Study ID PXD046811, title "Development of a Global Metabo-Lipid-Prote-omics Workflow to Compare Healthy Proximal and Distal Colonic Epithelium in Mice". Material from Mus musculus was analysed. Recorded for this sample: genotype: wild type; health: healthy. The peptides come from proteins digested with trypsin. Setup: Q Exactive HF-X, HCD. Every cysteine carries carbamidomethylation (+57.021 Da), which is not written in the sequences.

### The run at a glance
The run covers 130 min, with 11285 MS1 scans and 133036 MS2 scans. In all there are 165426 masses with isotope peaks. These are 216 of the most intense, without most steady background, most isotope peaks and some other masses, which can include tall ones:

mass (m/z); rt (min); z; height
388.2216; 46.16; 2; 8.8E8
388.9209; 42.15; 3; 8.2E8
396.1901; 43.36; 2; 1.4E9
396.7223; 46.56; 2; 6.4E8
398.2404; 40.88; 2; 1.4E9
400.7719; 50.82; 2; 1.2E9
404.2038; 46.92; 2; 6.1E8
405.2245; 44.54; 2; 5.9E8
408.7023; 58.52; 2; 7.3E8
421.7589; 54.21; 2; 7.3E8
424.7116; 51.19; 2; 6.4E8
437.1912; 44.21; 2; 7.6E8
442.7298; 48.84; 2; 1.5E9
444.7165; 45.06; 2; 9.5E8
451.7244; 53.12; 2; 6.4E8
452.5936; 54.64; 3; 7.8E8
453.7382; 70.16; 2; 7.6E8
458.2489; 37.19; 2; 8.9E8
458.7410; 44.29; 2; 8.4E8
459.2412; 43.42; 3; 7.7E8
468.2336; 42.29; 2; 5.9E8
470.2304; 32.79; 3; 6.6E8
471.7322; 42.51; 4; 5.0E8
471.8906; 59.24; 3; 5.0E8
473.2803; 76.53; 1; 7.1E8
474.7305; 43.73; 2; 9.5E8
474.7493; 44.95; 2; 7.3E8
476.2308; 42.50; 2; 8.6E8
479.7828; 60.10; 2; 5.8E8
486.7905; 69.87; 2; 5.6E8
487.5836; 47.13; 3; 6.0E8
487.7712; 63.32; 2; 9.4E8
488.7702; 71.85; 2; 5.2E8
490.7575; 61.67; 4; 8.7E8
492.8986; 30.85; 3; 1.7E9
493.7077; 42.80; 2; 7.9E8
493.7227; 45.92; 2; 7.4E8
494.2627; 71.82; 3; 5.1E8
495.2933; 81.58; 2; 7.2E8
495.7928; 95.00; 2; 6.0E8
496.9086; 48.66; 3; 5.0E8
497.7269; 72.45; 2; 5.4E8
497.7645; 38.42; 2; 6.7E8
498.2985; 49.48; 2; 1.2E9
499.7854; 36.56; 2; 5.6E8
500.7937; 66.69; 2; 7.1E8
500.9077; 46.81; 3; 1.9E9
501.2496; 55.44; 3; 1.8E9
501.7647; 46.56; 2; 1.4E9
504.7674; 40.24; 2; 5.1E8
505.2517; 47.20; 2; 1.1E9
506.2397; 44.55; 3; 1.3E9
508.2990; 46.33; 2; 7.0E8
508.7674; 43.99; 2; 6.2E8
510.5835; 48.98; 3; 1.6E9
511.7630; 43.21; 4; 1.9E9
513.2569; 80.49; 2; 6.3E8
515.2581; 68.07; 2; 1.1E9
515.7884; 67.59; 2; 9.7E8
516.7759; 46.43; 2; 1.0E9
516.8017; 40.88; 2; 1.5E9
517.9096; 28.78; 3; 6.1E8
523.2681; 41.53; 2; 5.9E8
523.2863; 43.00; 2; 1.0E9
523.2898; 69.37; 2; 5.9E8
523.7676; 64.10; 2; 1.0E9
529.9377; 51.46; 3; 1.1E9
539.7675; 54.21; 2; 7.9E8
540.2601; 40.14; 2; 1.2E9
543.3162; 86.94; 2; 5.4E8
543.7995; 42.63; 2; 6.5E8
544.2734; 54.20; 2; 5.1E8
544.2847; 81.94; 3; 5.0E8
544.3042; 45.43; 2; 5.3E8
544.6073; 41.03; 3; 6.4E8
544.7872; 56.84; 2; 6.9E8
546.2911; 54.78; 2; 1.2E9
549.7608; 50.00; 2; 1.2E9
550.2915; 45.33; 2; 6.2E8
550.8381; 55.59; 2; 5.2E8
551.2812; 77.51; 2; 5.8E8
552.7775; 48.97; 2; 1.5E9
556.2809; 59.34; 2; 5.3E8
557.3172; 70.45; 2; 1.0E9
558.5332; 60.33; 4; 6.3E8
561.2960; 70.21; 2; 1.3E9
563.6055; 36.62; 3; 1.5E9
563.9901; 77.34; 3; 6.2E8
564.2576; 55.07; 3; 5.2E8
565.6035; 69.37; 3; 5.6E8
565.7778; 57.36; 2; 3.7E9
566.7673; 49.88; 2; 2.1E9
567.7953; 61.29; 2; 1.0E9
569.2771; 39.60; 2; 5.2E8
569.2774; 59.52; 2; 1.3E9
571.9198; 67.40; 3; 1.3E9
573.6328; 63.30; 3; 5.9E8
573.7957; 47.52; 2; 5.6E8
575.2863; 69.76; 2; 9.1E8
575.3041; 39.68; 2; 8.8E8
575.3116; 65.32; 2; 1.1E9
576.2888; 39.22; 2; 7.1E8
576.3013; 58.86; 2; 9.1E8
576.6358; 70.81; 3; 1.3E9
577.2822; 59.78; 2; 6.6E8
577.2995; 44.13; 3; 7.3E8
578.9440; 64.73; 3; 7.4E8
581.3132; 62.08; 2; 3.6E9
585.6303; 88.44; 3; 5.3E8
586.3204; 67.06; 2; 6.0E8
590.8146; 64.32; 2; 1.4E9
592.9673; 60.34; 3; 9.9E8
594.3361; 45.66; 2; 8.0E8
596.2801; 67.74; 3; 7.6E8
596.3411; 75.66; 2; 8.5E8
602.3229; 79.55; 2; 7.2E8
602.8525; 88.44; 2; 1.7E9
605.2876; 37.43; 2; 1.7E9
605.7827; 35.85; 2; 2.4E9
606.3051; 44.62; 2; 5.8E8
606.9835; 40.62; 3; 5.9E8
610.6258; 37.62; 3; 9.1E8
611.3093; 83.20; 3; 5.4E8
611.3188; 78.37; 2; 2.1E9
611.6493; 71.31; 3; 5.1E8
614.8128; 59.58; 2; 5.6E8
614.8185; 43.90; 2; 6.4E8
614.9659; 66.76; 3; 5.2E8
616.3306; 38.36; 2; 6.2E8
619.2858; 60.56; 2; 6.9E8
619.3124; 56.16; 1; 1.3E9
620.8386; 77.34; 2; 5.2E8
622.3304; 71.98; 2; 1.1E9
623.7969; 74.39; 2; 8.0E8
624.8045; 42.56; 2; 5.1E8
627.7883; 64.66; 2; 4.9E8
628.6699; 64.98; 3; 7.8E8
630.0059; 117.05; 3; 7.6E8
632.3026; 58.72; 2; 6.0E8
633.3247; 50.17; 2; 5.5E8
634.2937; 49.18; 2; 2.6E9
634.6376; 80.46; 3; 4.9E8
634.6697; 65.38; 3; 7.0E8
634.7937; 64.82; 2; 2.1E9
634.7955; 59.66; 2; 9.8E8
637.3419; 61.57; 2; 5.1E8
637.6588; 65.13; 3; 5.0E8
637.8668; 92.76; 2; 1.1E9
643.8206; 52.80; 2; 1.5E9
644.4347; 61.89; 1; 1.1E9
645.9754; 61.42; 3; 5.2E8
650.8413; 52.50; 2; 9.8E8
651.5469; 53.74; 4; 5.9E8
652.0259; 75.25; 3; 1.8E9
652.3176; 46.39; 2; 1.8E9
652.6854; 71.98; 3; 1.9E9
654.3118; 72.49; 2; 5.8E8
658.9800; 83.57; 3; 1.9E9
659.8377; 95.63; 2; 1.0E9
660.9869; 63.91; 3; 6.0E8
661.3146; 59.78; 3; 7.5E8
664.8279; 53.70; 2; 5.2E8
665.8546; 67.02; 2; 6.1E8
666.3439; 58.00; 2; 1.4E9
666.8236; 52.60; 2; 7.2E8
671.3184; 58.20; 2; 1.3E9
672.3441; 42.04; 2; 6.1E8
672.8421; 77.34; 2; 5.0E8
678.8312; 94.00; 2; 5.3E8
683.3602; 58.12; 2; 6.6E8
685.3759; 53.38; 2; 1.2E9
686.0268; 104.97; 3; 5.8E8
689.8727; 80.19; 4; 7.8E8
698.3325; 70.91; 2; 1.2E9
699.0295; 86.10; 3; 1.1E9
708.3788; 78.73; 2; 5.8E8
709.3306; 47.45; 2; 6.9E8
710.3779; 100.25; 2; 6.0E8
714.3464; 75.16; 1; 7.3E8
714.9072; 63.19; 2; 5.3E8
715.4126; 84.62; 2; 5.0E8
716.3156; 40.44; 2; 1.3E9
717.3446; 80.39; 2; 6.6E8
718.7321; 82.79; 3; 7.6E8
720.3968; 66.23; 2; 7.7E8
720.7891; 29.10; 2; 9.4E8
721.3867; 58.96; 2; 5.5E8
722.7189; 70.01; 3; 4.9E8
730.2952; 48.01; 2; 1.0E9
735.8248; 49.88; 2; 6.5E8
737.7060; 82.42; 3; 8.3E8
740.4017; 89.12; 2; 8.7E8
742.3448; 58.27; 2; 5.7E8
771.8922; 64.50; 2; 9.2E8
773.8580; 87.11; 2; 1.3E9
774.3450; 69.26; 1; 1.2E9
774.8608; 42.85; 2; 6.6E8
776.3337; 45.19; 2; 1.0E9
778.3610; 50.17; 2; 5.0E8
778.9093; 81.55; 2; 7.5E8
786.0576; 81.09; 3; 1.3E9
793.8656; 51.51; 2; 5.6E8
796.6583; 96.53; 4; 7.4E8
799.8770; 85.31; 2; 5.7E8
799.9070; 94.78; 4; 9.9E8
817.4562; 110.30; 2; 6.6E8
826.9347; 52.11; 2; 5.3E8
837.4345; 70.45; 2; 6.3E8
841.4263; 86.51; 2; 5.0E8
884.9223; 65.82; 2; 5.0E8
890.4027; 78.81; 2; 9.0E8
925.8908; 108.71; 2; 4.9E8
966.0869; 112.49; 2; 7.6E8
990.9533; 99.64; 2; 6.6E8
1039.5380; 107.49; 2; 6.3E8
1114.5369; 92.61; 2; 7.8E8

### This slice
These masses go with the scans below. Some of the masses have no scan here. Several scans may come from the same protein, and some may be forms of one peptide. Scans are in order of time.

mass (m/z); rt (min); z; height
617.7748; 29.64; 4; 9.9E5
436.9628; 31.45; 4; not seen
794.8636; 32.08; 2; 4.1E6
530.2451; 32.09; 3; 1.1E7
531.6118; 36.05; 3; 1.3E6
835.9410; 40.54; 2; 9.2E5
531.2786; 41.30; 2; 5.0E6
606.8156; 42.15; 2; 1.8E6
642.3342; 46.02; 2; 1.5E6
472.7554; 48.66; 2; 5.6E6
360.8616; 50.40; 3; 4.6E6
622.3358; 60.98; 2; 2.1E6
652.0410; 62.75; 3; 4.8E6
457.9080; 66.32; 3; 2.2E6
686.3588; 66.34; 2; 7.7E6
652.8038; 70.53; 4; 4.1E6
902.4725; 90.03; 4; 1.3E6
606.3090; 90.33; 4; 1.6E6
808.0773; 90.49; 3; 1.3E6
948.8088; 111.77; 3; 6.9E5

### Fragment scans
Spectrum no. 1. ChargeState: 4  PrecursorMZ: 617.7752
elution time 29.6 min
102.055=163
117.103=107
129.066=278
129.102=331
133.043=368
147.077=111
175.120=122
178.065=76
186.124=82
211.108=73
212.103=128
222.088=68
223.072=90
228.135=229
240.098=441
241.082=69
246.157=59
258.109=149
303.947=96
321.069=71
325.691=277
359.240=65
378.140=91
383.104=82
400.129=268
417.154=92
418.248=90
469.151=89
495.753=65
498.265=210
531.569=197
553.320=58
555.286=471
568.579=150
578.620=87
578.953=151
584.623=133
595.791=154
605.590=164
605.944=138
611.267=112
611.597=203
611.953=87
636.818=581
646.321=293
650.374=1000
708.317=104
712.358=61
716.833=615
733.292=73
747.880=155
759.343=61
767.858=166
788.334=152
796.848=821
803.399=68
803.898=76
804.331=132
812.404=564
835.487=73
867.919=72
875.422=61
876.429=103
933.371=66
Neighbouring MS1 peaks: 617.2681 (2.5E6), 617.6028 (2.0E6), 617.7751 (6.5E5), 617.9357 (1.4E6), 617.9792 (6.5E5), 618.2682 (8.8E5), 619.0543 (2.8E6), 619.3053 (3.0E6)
Explained peaks: 175.120 = y(1) +R, 246.157 = y(2) +A, 708.317 = b(11) 2+, 240.098 = b(2)-NH3, 102.055 = imm(E)
Best match: QQQQMEQEKQELMASM(+15.99)EEAR
Certainty: 30%
Also possible: QQQQMEQEKQELM(+15.99)ASMEEAR [20%]
The peaks do not settle the modification site.
Protein: Plectin (Plec, Q9QXS1), if the peptide is right
Probable second peptide in the scan: EQCCYNCGKPGHLAR (3+), giving 258.109 = b(2), 359.240 = y(3), 553.320 = y(5), 650.374 = y(6), 835.487 = y(8)

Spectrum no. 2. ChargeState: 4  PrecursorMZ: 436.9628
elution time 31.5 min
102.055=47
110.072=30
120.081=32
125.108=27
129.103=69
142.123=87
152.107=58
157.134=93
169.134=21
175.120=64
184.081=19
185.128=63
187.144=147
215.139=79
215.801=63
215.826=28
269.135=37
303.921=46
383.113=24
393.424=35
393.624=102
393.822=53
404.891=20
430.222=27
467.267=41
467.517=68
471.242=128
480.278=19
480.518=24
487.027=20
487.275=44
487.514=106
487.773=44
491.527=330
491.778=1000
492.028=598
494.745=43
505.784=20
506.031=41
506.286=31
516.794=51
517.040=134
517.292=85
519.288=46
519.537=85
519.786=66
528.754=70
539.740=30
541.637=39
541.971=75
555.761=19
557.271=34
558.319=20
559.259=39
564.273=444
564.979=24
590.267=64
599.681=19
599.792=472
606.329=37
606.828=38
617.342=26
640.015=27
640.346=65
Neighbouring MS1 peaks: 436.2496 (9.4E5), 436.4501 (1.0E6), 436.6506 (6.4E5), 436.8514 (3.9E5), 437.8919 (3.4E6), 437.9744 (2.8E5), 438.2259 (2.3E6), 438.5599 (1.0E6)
Explained peaks: 175.120 = y(1) +R, 430.222 = y(7) 2+, 494.745 = y(8) 2+ +E, 559.259 = y(9) 2+ +E, 557.271 = b(5), 102.055 = imm(E)
Best match: RAAEEAEEAREQAER
Certainty: 90%
Protein: Plectin (Plec, Q9QXS1)

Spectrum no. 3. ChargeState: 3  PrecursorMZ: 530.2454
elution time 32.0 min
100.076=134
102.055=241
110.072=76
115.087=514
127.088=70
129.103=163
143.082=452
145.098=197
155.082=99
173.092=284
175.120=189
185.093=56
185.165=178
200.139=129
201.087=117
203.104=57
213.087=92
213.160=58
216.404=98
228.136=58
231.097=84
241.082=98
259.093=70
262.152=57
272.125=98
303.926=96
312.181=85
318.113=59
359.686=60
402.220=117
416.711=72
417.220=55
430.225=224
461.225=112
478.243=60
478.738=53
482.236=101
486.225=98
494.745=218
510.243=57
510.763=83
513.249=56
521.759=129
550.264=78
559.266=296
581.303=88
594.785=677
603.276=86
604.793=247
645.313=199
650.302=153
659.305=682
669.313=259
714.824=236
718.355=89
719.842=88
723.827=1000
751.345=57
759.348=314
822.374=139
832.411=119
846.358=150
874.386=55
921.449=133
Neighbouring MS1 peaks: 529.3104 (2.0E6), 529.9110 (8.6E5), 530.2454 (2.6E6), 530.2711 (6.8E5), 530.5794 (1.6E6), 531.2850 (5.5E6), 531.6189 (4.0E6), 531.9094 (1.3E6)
Relative to scan 2, this peptide measures about 156.11 Da lighter. Shared peaks include scan 2's y(1), y(7) 2+, y(8) 2+ and y(9) 2+.
Explained peaks: 175.120 = y(1) +R, 430.225 = y(7) 2+, 494.745 = y(8) 2+ +E, 559.266 = y(9) 2+ +E, 594.785 = y(10) 2+ +A, 659.305 = y(11) 2+ +E, 723.827 = y(12) 2+ +E, 759.348 = y(13) 2+ +A, 143.082 = b(2) +AA, 272.125 = b(3) +E, 550.264 = y(9)-H2O 2+, 650.302 = y(11)-H2O 2+, 714.824 = y(12)-H2O 2+, 115.087 = a(2), 173.092 = internal AE-CO, 201.087 = internal AE, 231.097 = internal EE-CO, 241.082 = internal EE-H2O, 259.093 = internal EE, 102.055 = imm(E)
Best match: AAEEAEEAREQAER
Certainty: 99%
Protein: Plectin (Plec, Q9QXS1)

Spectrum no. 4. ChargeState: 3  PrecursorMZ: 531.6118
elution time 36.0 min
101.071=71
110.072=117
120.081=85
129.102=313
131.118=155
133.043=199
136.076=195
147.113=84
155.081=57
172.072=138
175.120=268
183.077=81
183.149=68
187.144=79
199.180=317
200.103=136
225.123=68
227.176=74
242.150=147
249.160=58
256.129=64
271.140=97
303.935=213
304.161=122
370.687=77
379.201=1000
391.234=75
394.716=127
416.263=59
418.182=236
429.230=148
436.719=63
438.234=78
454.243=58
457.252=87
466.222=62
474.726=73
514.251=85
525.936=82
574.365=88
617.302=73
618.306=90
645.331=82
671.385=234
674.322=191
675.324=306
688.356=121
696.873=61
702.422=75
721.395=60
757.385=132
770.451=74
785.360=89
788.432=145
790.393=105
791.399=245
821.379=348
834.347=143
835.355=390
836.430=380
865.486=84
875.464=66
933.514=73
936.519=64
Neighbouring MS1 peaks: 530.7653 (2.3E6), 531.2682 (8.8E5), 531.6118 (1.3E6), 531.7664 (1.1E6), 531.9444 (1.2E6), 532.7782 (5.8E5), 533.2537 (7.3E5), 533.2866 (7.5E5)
Explained peaks: 175.120 = y(1) +R, 304.161 = y(2) +E, 757.385 = y(6), 379.201 = y(6) 2+, 436.719 = y(7) 2+ +D, 721.395 = b(7), 836.430 = b(8) +D, 645.331 = b(12) 2+, 370.687 = y(6)-NH3 2+, 525.936 = precursor-NH3 3+, 454.243 = internal PARE
Best match: RGPLPAEDPAREER
Certainty: 90%
Protein: Plectin (Plec, Q9QXS1)

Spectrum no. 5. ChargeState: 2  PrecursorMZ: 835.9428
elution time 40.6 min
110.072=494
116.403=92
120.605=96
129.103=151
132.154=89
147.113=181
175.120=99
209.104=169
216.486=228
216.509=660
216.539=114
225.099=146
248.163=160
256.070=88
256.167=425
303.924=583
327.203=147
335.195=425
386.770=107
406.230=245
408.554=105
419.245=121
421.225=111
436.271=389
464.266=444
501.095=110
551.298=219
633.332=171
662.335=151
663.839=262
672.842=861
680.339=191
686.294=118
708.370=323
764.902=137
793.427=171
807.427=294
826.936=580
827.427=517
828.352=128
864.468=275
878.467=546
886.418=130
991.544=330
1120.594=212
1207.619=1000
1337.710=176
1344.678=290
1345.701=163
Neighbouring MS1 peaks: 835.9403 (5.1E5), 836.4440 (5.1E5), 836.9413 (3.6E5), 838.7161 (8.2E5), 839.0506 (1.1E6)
Explained peaks: 147.113 = y(1) +K, 248.163 = y(2) +T, 335.195 = y(3) +S, 406.230 = y(4) +A, 807.427 = y(8), 878.467 = y(9) +A, 991.544 = y(10) +I, 1120.594 = y(11) +E, 1207.619 = y(12) +S, 1344.678 = y(13) +H, 672.842 = y(13) 2+, 708.370 = y(14) 2+ +A, 764.902 = y(15) 2+ +L, 256.167 = b(3) +AAL, 327.203 = b(4) +A, 464.266 = b(5) +H, 551.298 = b(6) +S, 680.339 = b(7) +E, 793.427 = b(8) +I, 864.468 = b(9) +A, 633.332 = b(13) 2+, 129.103 = y(1)-H2O, 663.839 = y(13)-H2O 2+, 662.335 = b(7)-H2O, 436.271 = a(5), 826.936 = precursor-H2O 2+, 827.427 = precursor-NH3 2+, 209.104 = internal AH, 225.099 = internal HS, 110.072 = imm(H)
Best match: AALAHSEIATTQAASTK
Certainty: 99%
Protein: Plectin (Plec, Q9QXS1)

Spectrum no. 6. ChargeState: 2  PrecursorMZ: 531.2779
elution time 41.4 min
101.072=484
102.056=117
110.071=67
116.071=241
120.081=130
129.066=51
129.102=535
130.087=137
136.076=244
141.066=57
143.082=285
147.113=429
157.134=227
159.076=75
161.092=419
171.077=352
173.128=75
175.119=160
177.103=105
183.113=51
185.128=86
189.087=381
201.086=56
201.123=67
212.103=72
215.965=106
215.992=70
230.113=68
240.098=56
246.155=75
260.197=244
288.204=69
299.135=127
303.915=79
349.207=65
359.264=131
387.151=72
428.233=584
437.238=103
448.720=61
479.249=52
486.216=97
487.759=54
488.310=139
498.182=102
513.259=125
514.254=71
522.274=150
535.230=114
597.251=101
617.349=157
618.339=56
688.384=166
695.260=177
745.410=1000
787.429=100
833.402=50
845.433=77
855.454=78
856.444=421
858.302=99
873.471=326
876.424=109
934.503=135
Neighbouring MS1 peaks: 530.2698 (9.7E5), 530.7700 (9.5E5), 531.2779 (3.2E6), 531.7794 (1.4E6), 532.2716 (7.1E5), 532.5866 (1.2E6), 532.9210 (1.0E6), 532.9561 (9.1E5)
Explained peaks: 147.113 = y(1) +K, 260.197 = y(2) +L, 359.264 = y(3) +V, 488.310 = y(4) +E, 617.349 = y(5) +E, 688.384 = y(6) +A, 745.410 = y(7) +G, 873.471 = y(8) +Q, 437.238 = y(8) 2+, 487.759 = y(9) 2+ +T, 189.087 = b(2) +ST, 129.102 = y(1)-H2O, 130.087 = y(1)-NH3, 855.454 = y(8)-H2O, 856.444 = y(8)-NH3, 428.233 = y(8)-H2O 2+, 479.249 = y(9)-NH3 2+, 171.077 = b(2)-H2O, 299.135 = b(3)-H2O, 161.092 = a(2), 522.274 = precursor-H2O 2+, 129.066 = internal GA, 201.086 = internal AE, 212.103 = internal TQ-H2O, 230.113 = internal TQ, 387.151 = internal GAEE, 101.072 = imm(Q), 102.056 = imm(E)
Best match: STQGAEEVLK
Certainty: 99%
Protein: Plectin (Plec, Q9QXS1)

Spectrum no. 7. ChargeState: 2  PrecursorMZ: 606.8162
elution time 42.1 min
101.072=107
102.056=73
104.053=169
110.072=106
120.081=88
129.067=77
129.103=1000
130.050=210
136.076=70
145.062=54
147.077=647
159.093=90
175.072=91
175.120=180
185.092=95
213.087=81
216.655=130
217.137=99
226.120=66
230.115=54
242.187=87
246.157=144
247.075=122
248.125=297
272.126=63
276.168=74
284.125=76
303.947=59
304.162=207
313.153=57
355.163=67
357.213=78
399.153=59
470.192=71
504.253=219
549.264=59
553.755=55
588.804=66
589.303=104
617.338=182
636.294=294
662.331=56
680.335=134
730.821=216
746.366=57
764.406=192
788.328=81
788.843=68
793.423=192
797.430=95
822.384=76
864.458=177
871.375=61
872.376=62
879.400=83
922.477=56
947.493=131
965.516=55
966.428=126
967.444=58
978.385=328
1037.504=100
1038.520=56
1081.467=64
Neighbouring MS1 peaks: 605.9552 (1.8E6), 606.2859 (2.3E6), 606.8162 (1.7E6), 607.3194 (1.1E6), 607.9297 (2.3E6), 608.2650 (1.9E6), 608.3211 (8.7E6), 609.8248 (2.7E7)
Relative to scan 5, this peptide measures about 458.25 Da lighter. Recurring here: that scan's b(7), b(8) and b(9). Shifted by that mass: that scan's y(11) to 662.331 (y(6) here).
Explained peaks: 147.077 = y(1) +Q, 248.125 = y(2) +T, 662.331 = y(6), 680.335 = b(7), 793.423 = b(8) +I, 864.458 = b(9) +A, 965.516 = b(10) +T, 129.067 = y(1)-H2O, 130.050 = y(1)-NH3, 230.115 = y(2)-H2O, 947.493 = b(10)-H2O, 101.072 = imm(Q), 102.056 = imm(E), 110.072 = imm(H)
Best match: AALAHSEIATTQ
Certainty: 99%
Protein: Plectin (Plec, Q9QXS1)

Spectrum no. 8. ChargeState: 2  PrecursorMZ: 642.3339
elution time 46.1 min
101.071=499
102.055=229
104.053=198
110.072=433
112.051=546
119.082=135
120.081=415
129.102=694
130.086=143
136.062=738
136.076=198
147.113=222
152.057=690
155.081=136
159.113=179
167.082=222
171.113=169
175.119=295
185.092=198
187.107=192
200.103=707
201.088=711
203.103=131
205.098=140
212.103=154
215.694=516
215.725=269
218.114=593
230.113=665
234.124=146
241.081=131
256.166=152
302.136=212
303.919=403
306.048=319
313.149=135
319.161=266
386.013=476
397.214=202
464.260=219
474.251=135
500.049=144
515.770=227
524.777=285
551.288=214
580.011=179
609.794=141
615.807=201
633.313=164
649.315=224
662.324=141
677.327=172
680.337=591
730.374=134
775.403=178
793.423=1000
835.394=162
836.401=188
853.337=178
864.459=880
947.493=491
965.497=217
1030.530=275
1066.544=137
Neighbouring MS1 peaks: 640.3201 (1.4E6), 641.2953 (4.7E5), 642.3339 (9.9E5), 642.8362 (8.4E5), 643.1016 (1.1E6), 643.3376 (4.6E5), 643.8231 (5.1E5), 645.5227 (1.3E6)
Against scan 7, this peptide measures about 71.04 Da heavier. Shared peaks include scan 7's b(7), b(8), b(9) and b(10). Moved by the same mass: that scan's y(1) to 218.114 (y(2) here), y(2) to 319.161 (y(3) here).
Explained peaks: 218.114 = y(2) +QA, 319.161 = y(3) +T, 256.166 = b(3) +AAL, 464.260 = b(5) +AH, 551.288 = b(6) +S, 680.337 = b(7) +E, 793.423 = b(8) +I, 397.214 = b(8) 2+, 864.459 = b(9) +A, 965.497 = b(10) +T, 1066.544 = b(11) +T, 200.103 = y(2)-H2O, 201.088 = y(2)-NH3, 302.136 = y(3)-NH3, 662.324 = b(7)-H2O, 775.403 = b(8)-H2O, 947.493 = b(10)-H2O, 474.251 = b(10)-H2O 2+, 524.777 = b(11)-H2O 2+, 101.071 = imm(Q), 102.055 = imm(E), 110.072 = imm(H)
Best match: AALAHSEIATTQA
Certainty: 99%
Protein: Plectin (Plec, Q9QXS1)

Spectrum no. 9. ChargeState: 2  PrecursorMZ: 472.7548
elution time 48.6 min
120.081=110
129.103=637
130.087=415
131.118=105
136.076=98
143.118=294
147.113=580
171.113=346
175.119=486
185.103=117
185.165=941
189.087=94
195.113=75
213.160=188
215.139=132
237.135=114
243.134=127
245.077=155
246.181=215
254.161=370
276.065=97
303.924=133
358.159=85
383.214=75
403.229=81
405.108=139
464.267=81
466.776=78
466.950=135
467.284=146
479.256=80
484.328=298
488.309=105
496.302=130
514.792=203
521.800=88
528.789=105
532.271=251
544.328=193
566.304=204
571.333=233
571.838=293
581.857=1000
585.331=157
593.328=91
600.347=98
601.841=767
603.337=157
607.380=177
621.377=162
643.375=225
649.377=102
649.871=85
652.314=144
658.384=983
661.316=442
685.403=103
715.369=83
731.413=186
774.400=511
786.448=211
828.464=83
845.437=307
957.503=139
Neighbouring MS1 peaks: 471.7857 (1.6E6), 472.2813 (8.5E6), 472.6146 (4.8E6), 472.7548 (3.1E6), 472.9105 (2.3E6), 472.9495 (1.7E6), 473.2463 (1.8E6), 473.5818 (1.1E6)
Explained peaks: 175.119 = y(1) +R, 403.229 = y(3) +VE, 532.271 = y(4) +E, 661.316 = y(5) +E, 774.400 = y(6) +L, 845.437 = y(7) +A, 171.113 = b(2) +VA, 143.118 = a(2)
Best match: VALEEVER
Certainty: 99%
Protein: Plectin (Plec, Q9QXS1)

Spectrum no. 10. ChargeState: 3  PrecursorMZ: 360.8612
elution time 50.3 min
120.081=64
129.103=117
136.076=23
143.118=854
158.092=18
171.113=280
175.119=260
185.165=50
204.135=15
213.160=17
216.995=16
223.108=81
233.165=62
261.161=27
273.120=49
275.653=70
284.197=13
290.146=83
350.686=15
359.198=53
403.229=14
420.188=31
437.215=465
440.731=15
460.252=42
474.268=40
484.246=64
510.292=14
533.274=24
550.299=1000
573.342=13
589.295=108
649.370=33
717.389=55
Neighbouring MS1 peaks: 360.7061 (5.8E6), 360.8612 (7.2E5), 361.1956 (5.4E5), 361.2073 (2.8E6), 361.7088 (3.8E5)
Explained peaks: 175.119 = y(1) +R, 290.146 = y(2) +D, 403.229 = y(3) +L, 474.268 = y(4) +A, 589.295 = y(5) +D, 717.389 = y(6) +K, 359.198 = y(6) 2+, 440.731 = y(7) 2+ +Y, 484.246 = y(8) 2+ +S, 158.092 = y(1)-NH3, 273.120 = y(2)-NH3, 350.686 = y(6)-NH3 2+, 136.076 = imm(Y)
Best match: ISYKDALDR
Certainty: 99%
Protein: Plectin (Plec, Q9QXS1)

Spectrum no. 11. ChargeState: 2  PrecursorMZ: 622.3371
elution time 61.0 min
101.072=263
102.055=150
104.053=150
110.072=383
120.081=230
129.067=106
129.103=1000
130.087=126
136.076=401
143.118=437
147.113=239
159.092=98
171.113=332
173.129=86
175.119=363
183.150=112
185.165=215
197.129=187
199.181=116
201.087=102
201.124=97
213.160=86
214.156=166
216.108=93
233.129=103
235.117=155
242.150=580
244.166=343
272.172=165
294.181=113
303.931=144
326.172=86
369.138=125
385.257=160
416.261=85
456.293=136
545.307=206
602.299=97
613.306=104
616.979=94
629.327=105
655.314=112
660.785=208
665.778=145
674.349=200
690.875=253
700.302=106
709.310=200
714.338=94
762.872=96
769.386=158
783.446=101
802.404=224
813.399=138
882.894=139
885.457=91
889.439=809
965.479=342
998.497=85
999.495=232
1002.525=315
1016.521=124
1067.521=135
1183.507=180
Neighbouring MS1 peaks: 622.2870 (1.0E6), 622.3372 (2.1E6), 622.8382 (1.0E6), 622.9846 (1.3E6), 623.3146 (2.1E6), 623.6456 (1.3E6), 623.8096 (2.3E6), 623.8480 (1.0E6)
Explained peaks: 175.119 = y(1) +R, 416.261 = y(3) +LQ, 545.307 = y(4) +E, 674.349 = y(5) +E, 802.404 = y(6) +Q, 889.439 = y(7) +S, 1002.525 = y(8) +L, 129.067 = b(2) +AG, 242.150 = b(3) +I, 101.072 = a(2), 214.156 = a(3), 102.055 = imm(E)
Best match: AGILSQEELQR
Certainty: 99%
Protein: Plectin (Plec, Q9QXS1)

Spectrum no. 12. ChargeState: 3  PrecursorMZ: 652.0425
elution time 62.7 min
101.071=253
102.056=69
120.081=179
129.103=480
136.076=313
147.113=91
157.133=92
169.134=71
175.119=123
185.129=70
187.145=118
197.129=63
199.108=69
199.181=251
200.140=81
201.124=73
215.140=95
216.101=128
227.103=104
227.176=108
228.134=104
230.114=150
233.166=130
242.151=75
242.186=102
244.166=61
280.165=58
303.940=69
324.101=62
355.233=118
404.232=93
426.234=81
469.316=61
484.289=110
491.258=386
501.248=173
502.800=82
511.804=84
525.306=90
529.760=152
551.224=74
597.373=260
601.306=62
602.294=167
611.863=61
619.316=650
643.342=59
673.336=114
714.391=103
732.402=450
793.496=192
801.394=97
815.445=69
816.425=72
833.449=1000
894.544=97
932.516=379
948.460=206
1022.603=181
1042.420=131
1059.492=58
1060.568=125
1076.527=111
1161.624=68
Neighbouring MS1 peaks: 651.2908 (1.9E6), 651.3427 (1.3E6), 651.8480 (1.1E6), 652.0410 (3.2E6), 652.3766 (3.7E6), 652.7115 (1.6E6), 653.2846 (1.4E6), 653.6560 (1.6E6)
Explained peaks: 175.119 = y(1) +R, 491.258 = y(4) +STQ, 619.316 = y(5) +Q, 732.402 = y(6) +L, 833.449 = y(7) +T, 932.516 = y(8) +V, 1060.568 = y(9) +Q, 1161.624 = y(10) +T, 242.186 = b(2) +LK, 469.316 = b(5) +AGV, 597.373 = b(7) +GA, 793.496 = b(9) +PV, 894.544 = b(10) +T, 1022.603 = b(11) +Q, 511.804 = b(11) 2+, 611.863 = b(13) 2+ +VT, 601.306 = y(5)-H2O, 602.294 = y(5)-NH3, 714.391 = y(6)-H2O, 815.445 = y(7)-H2O, 816.425 = y(7)-NH3, 502.800 = b(11)-H2O 2+, 169.134 = internal PV-CO, 187.145 = internal TL-CO, 197.129 = internal PV, 200.140 = internal KA, 201.124 = internal VT, 215.140 = internal TL, 228.134 = internal QV, 230.114 = internal TQ, 242.151 = internal LQ, 426.234 = internal PVTQ, 525.306 = internal PVTQV, 101.071 = imm(Q)
Best match: LKAGVGAPVTQVTLQSTQR
Certainty: 98%
Protein: Plectin (Plec, Q9QXS1)

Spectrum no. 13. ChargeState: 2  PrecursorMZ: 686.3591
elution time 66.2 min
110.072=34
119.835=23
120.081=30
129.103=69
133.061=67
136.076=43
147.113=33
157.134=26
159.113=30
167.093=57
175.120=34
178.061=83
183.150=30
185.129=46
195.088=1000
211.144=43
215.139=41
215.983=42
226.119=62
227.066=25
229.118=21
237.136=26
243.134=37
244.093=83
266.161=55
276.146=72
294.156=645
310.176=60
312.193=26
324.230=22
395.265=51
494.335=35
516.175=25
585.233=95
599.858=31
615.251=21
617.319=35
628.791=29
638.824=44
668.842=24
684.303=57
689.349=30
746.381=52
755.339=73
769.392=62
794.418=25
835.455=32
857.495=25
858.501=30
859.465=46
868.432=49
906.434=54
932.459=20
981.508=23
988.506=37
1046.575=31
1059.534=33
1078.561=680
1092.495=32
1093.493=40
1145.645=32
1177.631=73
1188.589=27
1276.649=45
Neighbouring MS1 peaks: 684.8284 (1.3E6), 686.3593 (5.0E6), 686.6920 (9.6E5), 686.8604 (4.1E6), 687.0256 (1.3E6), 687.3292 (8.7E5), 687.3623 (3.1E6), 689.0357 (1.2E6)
Explained peaks: 147.113 = y(1) +K, 310.176 = y(2) +Y, 585.233 = y(4) +CD, 684.303 = y(5) +V, 755.339 = y(6) +A, 868.432 = y(7) +I, 981.508 = y(8) +L, 1078.561 = y(9) +P, 1177.631 = y(10) +V, 195.088 = b(2) +GH, 294.156 = b(3) +V, 129.103 = y(1)-H2O, 276.146 = b(3)-H2O, 167.093 = a(2), 266.161 = a(3), 183.150 = internal PL-CO, 211.144 = internal PL, 237.136 = internal HV, 324.230 = internal PLI, 395.265 = internal PLIA, 494.335 = internal PLIAV, 110.072 = imm(H), 136.076 = imm(Y)
Best match: GHVPLIAVCDYK
Certainty: 99%
Protein: Plectin (Plec, Q9QXS1)
Probable second peptide in the scan: IAEAEIENLSGAR (2+), giving 175.120 = y(1), 185.129 = b(2), 746.381 = y(7), 859.465 = y(8), 988.506 = y(9), 1188.589 = y(11)

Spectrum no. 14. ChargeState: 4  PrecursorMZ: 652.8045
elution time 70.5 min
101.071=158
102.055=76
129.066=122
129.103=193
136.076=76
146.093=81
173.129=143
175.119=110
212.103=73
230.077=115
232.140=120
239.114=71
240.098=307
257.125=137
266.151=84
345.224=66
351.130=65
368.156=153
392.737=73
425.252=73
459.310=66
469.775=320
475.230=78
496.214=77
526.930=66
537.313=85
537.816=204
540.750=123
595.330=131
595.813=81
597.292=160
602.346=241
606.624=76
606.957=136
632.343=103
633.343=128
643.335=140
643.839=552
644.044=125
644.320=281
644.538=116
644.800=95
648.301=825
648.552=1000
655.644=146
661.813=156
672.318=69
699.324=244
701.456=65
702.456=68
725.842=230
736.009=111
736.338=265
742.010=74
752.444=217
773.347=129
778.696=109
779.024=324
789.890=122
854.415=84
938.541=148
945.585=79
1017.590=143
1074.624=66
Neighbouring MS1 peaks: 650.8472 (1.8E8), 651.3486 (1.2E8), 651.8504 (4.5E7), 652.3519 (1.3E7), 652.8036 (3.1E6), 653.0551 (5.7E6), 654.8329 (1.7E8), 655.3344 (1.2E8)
Explained peaks: 175.119 = y(1) +R, 266.151 = y(4) 2+ +EAR, 475.230 = y(8) 2+, 540.750 = y(9) 2+ +M, 597.292 = y(10) 2+ +L, 661.813 = y(11) 2+ +E, 725.842 = y(12) 2+ +Q, 789.890 = y(13) 2+ +K, 526.930 = y(13) 3+, 854.415 = y(14) 2+ +E, 655.644 = y(16) 3+ +EQ, 699.324 = y(17) 3+ +M, 742.010 = y(18) 3+ +Q, 257.125 = b(2) +QQ, 239.114 = b(2)-H2O, 240.098 = b(2)-NH3, 368.156 = b(3)-NH3, 496.214 = b(4)-NH3, 101.071 = a(1), 648.301 = precursor-H2O 4+, 648.552 = precursor-NH3 4+, 102.055 = imm(E)
Best match: QQQQMEQEKQELMASMEEARR
Certainty: 99%
Protein: Plectin (Plec, Q9QXS1)

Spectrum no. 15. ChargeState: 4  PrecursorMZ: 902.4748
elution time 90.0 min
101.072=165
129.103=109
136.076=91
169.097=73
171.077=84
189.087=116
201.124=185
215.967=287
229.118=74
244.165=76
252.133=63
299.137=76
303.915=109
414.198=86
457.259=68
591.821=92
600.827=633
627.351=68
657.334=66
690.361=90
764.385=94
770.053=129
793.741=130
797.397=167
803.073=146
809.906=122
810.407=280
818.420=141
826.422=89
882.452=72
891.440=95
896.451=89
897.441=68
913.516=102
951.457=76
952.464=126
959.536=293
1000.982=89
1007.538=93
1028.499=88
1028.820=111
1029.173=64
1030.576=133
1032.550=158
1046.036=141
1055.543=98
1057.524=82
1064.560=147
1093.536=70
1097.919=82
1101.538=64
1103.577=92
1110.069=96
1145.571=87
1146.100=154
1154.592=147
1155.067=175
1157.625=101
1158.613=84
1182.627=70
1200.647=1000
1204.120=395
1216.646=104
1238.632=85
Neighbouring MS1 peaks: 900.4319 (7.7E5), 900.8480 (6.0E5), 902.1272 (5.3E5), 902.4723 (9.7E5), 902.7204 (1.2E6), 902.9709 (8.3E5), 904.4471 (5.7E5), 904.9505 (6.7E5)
Explained peaks: 690.361 = y(6), 818.420 = y(7) +Q, 1032.550 = y(9) +TL, 1103.577 = y(10) +A, 1200.647 = y(11) +P, 600.827 = y(11) 2+, 189.087 = b(2) +ST, 1154.592 = b(21) 2+, 770.053 = b(21) 3+, 1204.120 = b(22) 2+ +V, 803.073 = b(22) 3+, 129.103 = y(1)-H2O, 913.516 = y(8)-H2O, 457.259 = y(8)-H2O 2+, 1182.627 = y(11)-H2O, 591.821 = y(11)-H2O 2+, 171.077 = b(2)-H2O, 299.137 = b(3)-H2O, 897.441 = b(9)-H2O, 1046.036 = b(19)-H2O 2+, 1110.069 = b(20)-H2O 2+, 1145.571 = b(21)-H2O 2+, 169.097 = internal PA, 201.124 = internal EV-CO, 229.118 = internal EV, 101.072 = imm(Q)
Best match: STQGAEEVLKTHEEQLKEAQAVPATLQELEATK
Certainty: 60%
Protein: Plectin (Plec, Q9QXS1), if the peptide is right

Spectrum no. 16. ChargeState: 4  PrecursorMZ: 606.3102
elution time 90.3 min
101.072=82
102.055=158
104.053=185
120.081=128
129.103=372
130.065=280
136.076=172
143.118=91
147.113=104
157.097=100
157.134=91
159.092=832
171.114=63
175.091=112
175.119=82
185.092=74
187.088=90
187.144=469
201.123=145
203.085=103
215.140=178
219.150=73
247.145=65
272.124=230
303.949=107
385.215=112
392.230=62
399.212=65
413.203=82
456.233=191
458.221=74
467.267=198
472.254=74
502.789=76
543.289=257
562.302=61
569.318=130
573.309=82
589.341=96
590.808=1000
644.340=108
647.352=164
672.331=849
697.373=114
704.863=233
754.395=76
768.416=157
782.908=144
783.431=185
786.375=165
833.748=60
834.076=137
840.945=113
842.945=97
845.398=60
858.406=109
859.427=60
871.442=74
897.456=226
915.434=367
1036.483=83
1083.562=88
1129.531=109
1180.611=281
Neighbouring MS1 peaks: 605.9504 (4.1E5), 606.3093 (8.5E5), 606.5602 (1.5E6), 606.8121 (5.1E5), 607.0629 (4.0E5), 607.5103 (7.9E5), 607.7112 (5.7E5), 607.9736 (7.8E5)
Explained peaks: 175.119 = y(1) +R, 399.212 = y(3) +SH, 456.233 = y(4) +G, 569.318 = y(5) +L, 697.373 = y(6) +Q, 768.416 = y(7) +A, 897.456 = y(8) +E, 1083.562 = y(10) +SV, 1180.611 = y(11) +P, 590.808 = y(11) 2+, 647.352 = y(12) 2+ +L, 704.863 = y(13) 2+ +D, 754.395 = y(14) 2+ +V, 782.908 = y(15) 2+ +G, 385.215 = b(3) +RID, 472.254 = b(4) +S, 543.289 = b(5) +A, 672.331 = b(6) +E, 858.406 = b(7) +W, 915.434 = b(8) +G, 458.221 = b(8) 2+, 1129.531 = b(10) +VD, 644.340 = a(6), 129.103 = internal GV-CO, 143.118 = internal LG-CO, 157.097 = internal GV, 171.114 = internal LG, 185.092 = internal PS, 272.124 = internal GVD, 413.203 = internal DLPS, 101.072 = imm(Q), 102.055 = imm(E), 159.092 = imm(W)
Best match: RIDSAEWGVDLPSVEAQLGSHR
Certainty: 99%
Protein: Plectin (Plec, Q9QXS1)

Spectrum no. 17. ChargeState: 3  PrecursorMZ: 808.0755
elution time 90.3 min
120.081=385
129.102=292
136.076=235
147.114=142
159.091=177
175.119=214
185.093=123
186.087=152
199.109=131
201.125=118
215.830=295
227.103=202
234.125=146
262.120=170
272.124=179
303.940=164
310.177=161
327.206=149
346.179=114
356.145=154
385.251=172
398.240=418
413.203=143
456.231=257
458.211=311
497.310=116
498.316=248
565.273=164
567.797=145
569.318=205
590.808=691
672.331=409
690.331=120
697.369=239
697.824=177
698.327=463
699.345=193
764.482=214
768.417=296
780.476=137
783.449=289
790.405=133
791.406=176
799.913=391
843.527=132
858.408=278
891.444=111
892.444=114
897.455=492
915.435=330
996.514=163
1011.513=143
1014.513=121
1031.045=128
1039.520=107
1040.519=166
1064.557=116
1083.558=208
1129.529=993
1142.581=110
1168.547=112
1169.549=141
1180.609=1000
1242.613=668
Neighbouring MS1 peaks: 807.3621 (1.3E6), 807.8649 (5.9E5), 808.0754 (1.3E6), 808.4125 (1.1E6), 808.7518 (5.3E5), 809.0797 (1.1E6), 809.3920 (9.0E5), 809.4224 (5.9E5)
The same neutral mass as scan 16, at another charge and at about the same time. The peaks in common include that scan's y(4), y(5), y(6), y(7), y(8), y(10), y(11) and y(11) 2+.
Explained peaks: 175.119 = y(1) +R, 456.231 = y(4) +GSH, 569.318 = y(5) +L, 697.369 = y(6) +Q, 768.417 = y(7) +A, 897.455 = y(8) +E, 996.514 = y(9) +V, 1083.558 = y(10) +S, 1180.609 = y(11) +P, 590.808 = y(11) 2+, 672.331 = b(6), 858.408 = b(7) +W, 915.435 = b(8) +G, 1014.513 = b(9) +V, 1129.529 = b(10) +D, 565.273 = b(10) 2+, 1242.613 = b(11) +L, 185.093 = internal PS, 272.124 = internal GVD, 413.203 = internal DLPS, 159.091 = imm(W)
Best match: RIDSAEWGVDLPSVEAQLGSHR
Certainty: 99%
Protein: Plectin (Plec, Q9QXS1)

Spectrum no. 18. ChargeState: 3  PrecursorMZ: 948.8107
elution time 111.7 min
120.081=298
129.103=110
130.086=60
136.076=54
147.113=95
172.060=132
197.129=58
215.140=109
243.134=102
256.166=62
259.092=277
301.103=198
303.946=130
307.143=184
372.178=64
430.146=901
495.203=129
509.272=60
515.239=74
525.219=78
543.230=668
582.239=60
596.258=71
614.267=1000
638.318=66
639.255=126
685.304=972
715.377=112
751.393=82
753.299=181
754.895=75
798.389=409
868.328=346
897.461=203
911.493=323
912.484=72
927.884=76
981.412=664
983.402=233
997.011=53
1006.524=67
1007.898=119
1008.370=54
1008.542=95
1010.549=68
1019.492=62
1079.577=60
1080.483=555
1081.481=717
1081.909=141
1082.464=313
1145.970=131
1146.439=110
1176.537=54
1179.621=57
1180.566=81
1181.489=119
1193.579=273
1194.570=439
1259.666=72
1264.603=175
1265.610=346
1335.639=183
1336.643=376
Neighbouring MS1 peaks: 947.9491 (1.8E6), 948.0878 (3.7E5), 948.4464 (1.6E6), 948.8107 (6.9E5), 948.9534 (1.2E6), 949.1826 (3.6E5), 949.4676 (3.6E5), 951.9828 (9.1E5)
Explained peaks: 147.113 = y(1) +K, 638.318 = y(5), 751.393 = y(6) +L, 1008.542 = y(9) +SAV, 1079.577 = y(10) +A, 1336.643 = y(24) 2+, 129.103 = y(1)-H2O, 130.086 = y(1)-NH3, 120.081 = imm(F)
Best match: LGEKLTEDDETFLSANASAVLSQFEK selected as M+2
Certainty: 55%
Protein: Protein LZIC (Lzic, Q8K3C3), if the peptide is right

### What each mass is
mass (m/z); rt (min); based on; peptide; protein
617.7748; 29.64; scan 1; QQQQMEQEKQELMASM(+15.99)EEAR (only a guess); Plec, if the peptide is right
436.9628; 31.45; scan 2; RAAEEAEEAREQAER; Plec
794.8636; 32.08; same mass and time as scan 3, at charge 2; AAEEAEEAREQAER; Plec
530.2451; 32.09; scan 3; AAEEAEEAREQAER; Plec
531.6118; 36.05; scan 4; RGPLPAEDPAREER; Plec
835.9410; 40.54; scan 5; AALAHSEIATTQAASTK; Plec
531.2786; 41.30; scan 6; STQGAEEVLK; Plec
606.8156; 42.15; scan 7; AALAHSEIATTQ; Plec
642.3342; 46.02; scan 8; AALAHSEIATTQA; Plec
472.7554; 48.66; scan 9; VALEEVER; Plec
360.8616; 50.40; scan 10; ISYKDALDR; Plec
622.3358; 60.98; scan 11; AGILSQEELQR; Plec
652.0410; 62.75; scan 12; LKAGVGAPVTQVTLQSTQR; Plec
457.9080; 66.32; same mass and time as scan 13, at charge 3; GHVPLIAVCDYK; Plec
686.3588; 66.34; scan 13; GHVPLIAVCDYK; Plec
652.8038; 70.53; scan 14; QQQQMEQEKQELMASMEEARR; Plec
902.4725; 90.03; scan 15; STQGAEEVLKTHEEQLKEAQAVPATLQELEATK (uncertain); Plec, if the peptide is right
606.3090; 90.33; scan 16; RIDSAEWGVDLPSVEAQLGSHR; Plec
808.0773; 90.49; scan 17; RIDSAEWGVDLPSVEAQLGSHR; Plec
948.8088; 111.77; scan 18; LGEKLTEDDETFLSANASAVLSQFEK selected as M+2 (uncertain); Lzic, if the peptide is right

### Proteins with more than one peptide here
- Scans 2, 3, 4, 5, 6, 7, 8, 9, 10, 11, 12, 13, 14, 16 and 17: 14 peptides of Plectin (Plec, Q9QXS1). These scans cover residues 130-143, 640-658, 683-704, 950-961, 1242-1251, 2151-2158, 2233-2247, 2682-2702, 2752-2768, 2805-2815 and 4588-4596 of its 4691 residues. Scans 1 and 15 may belong here too.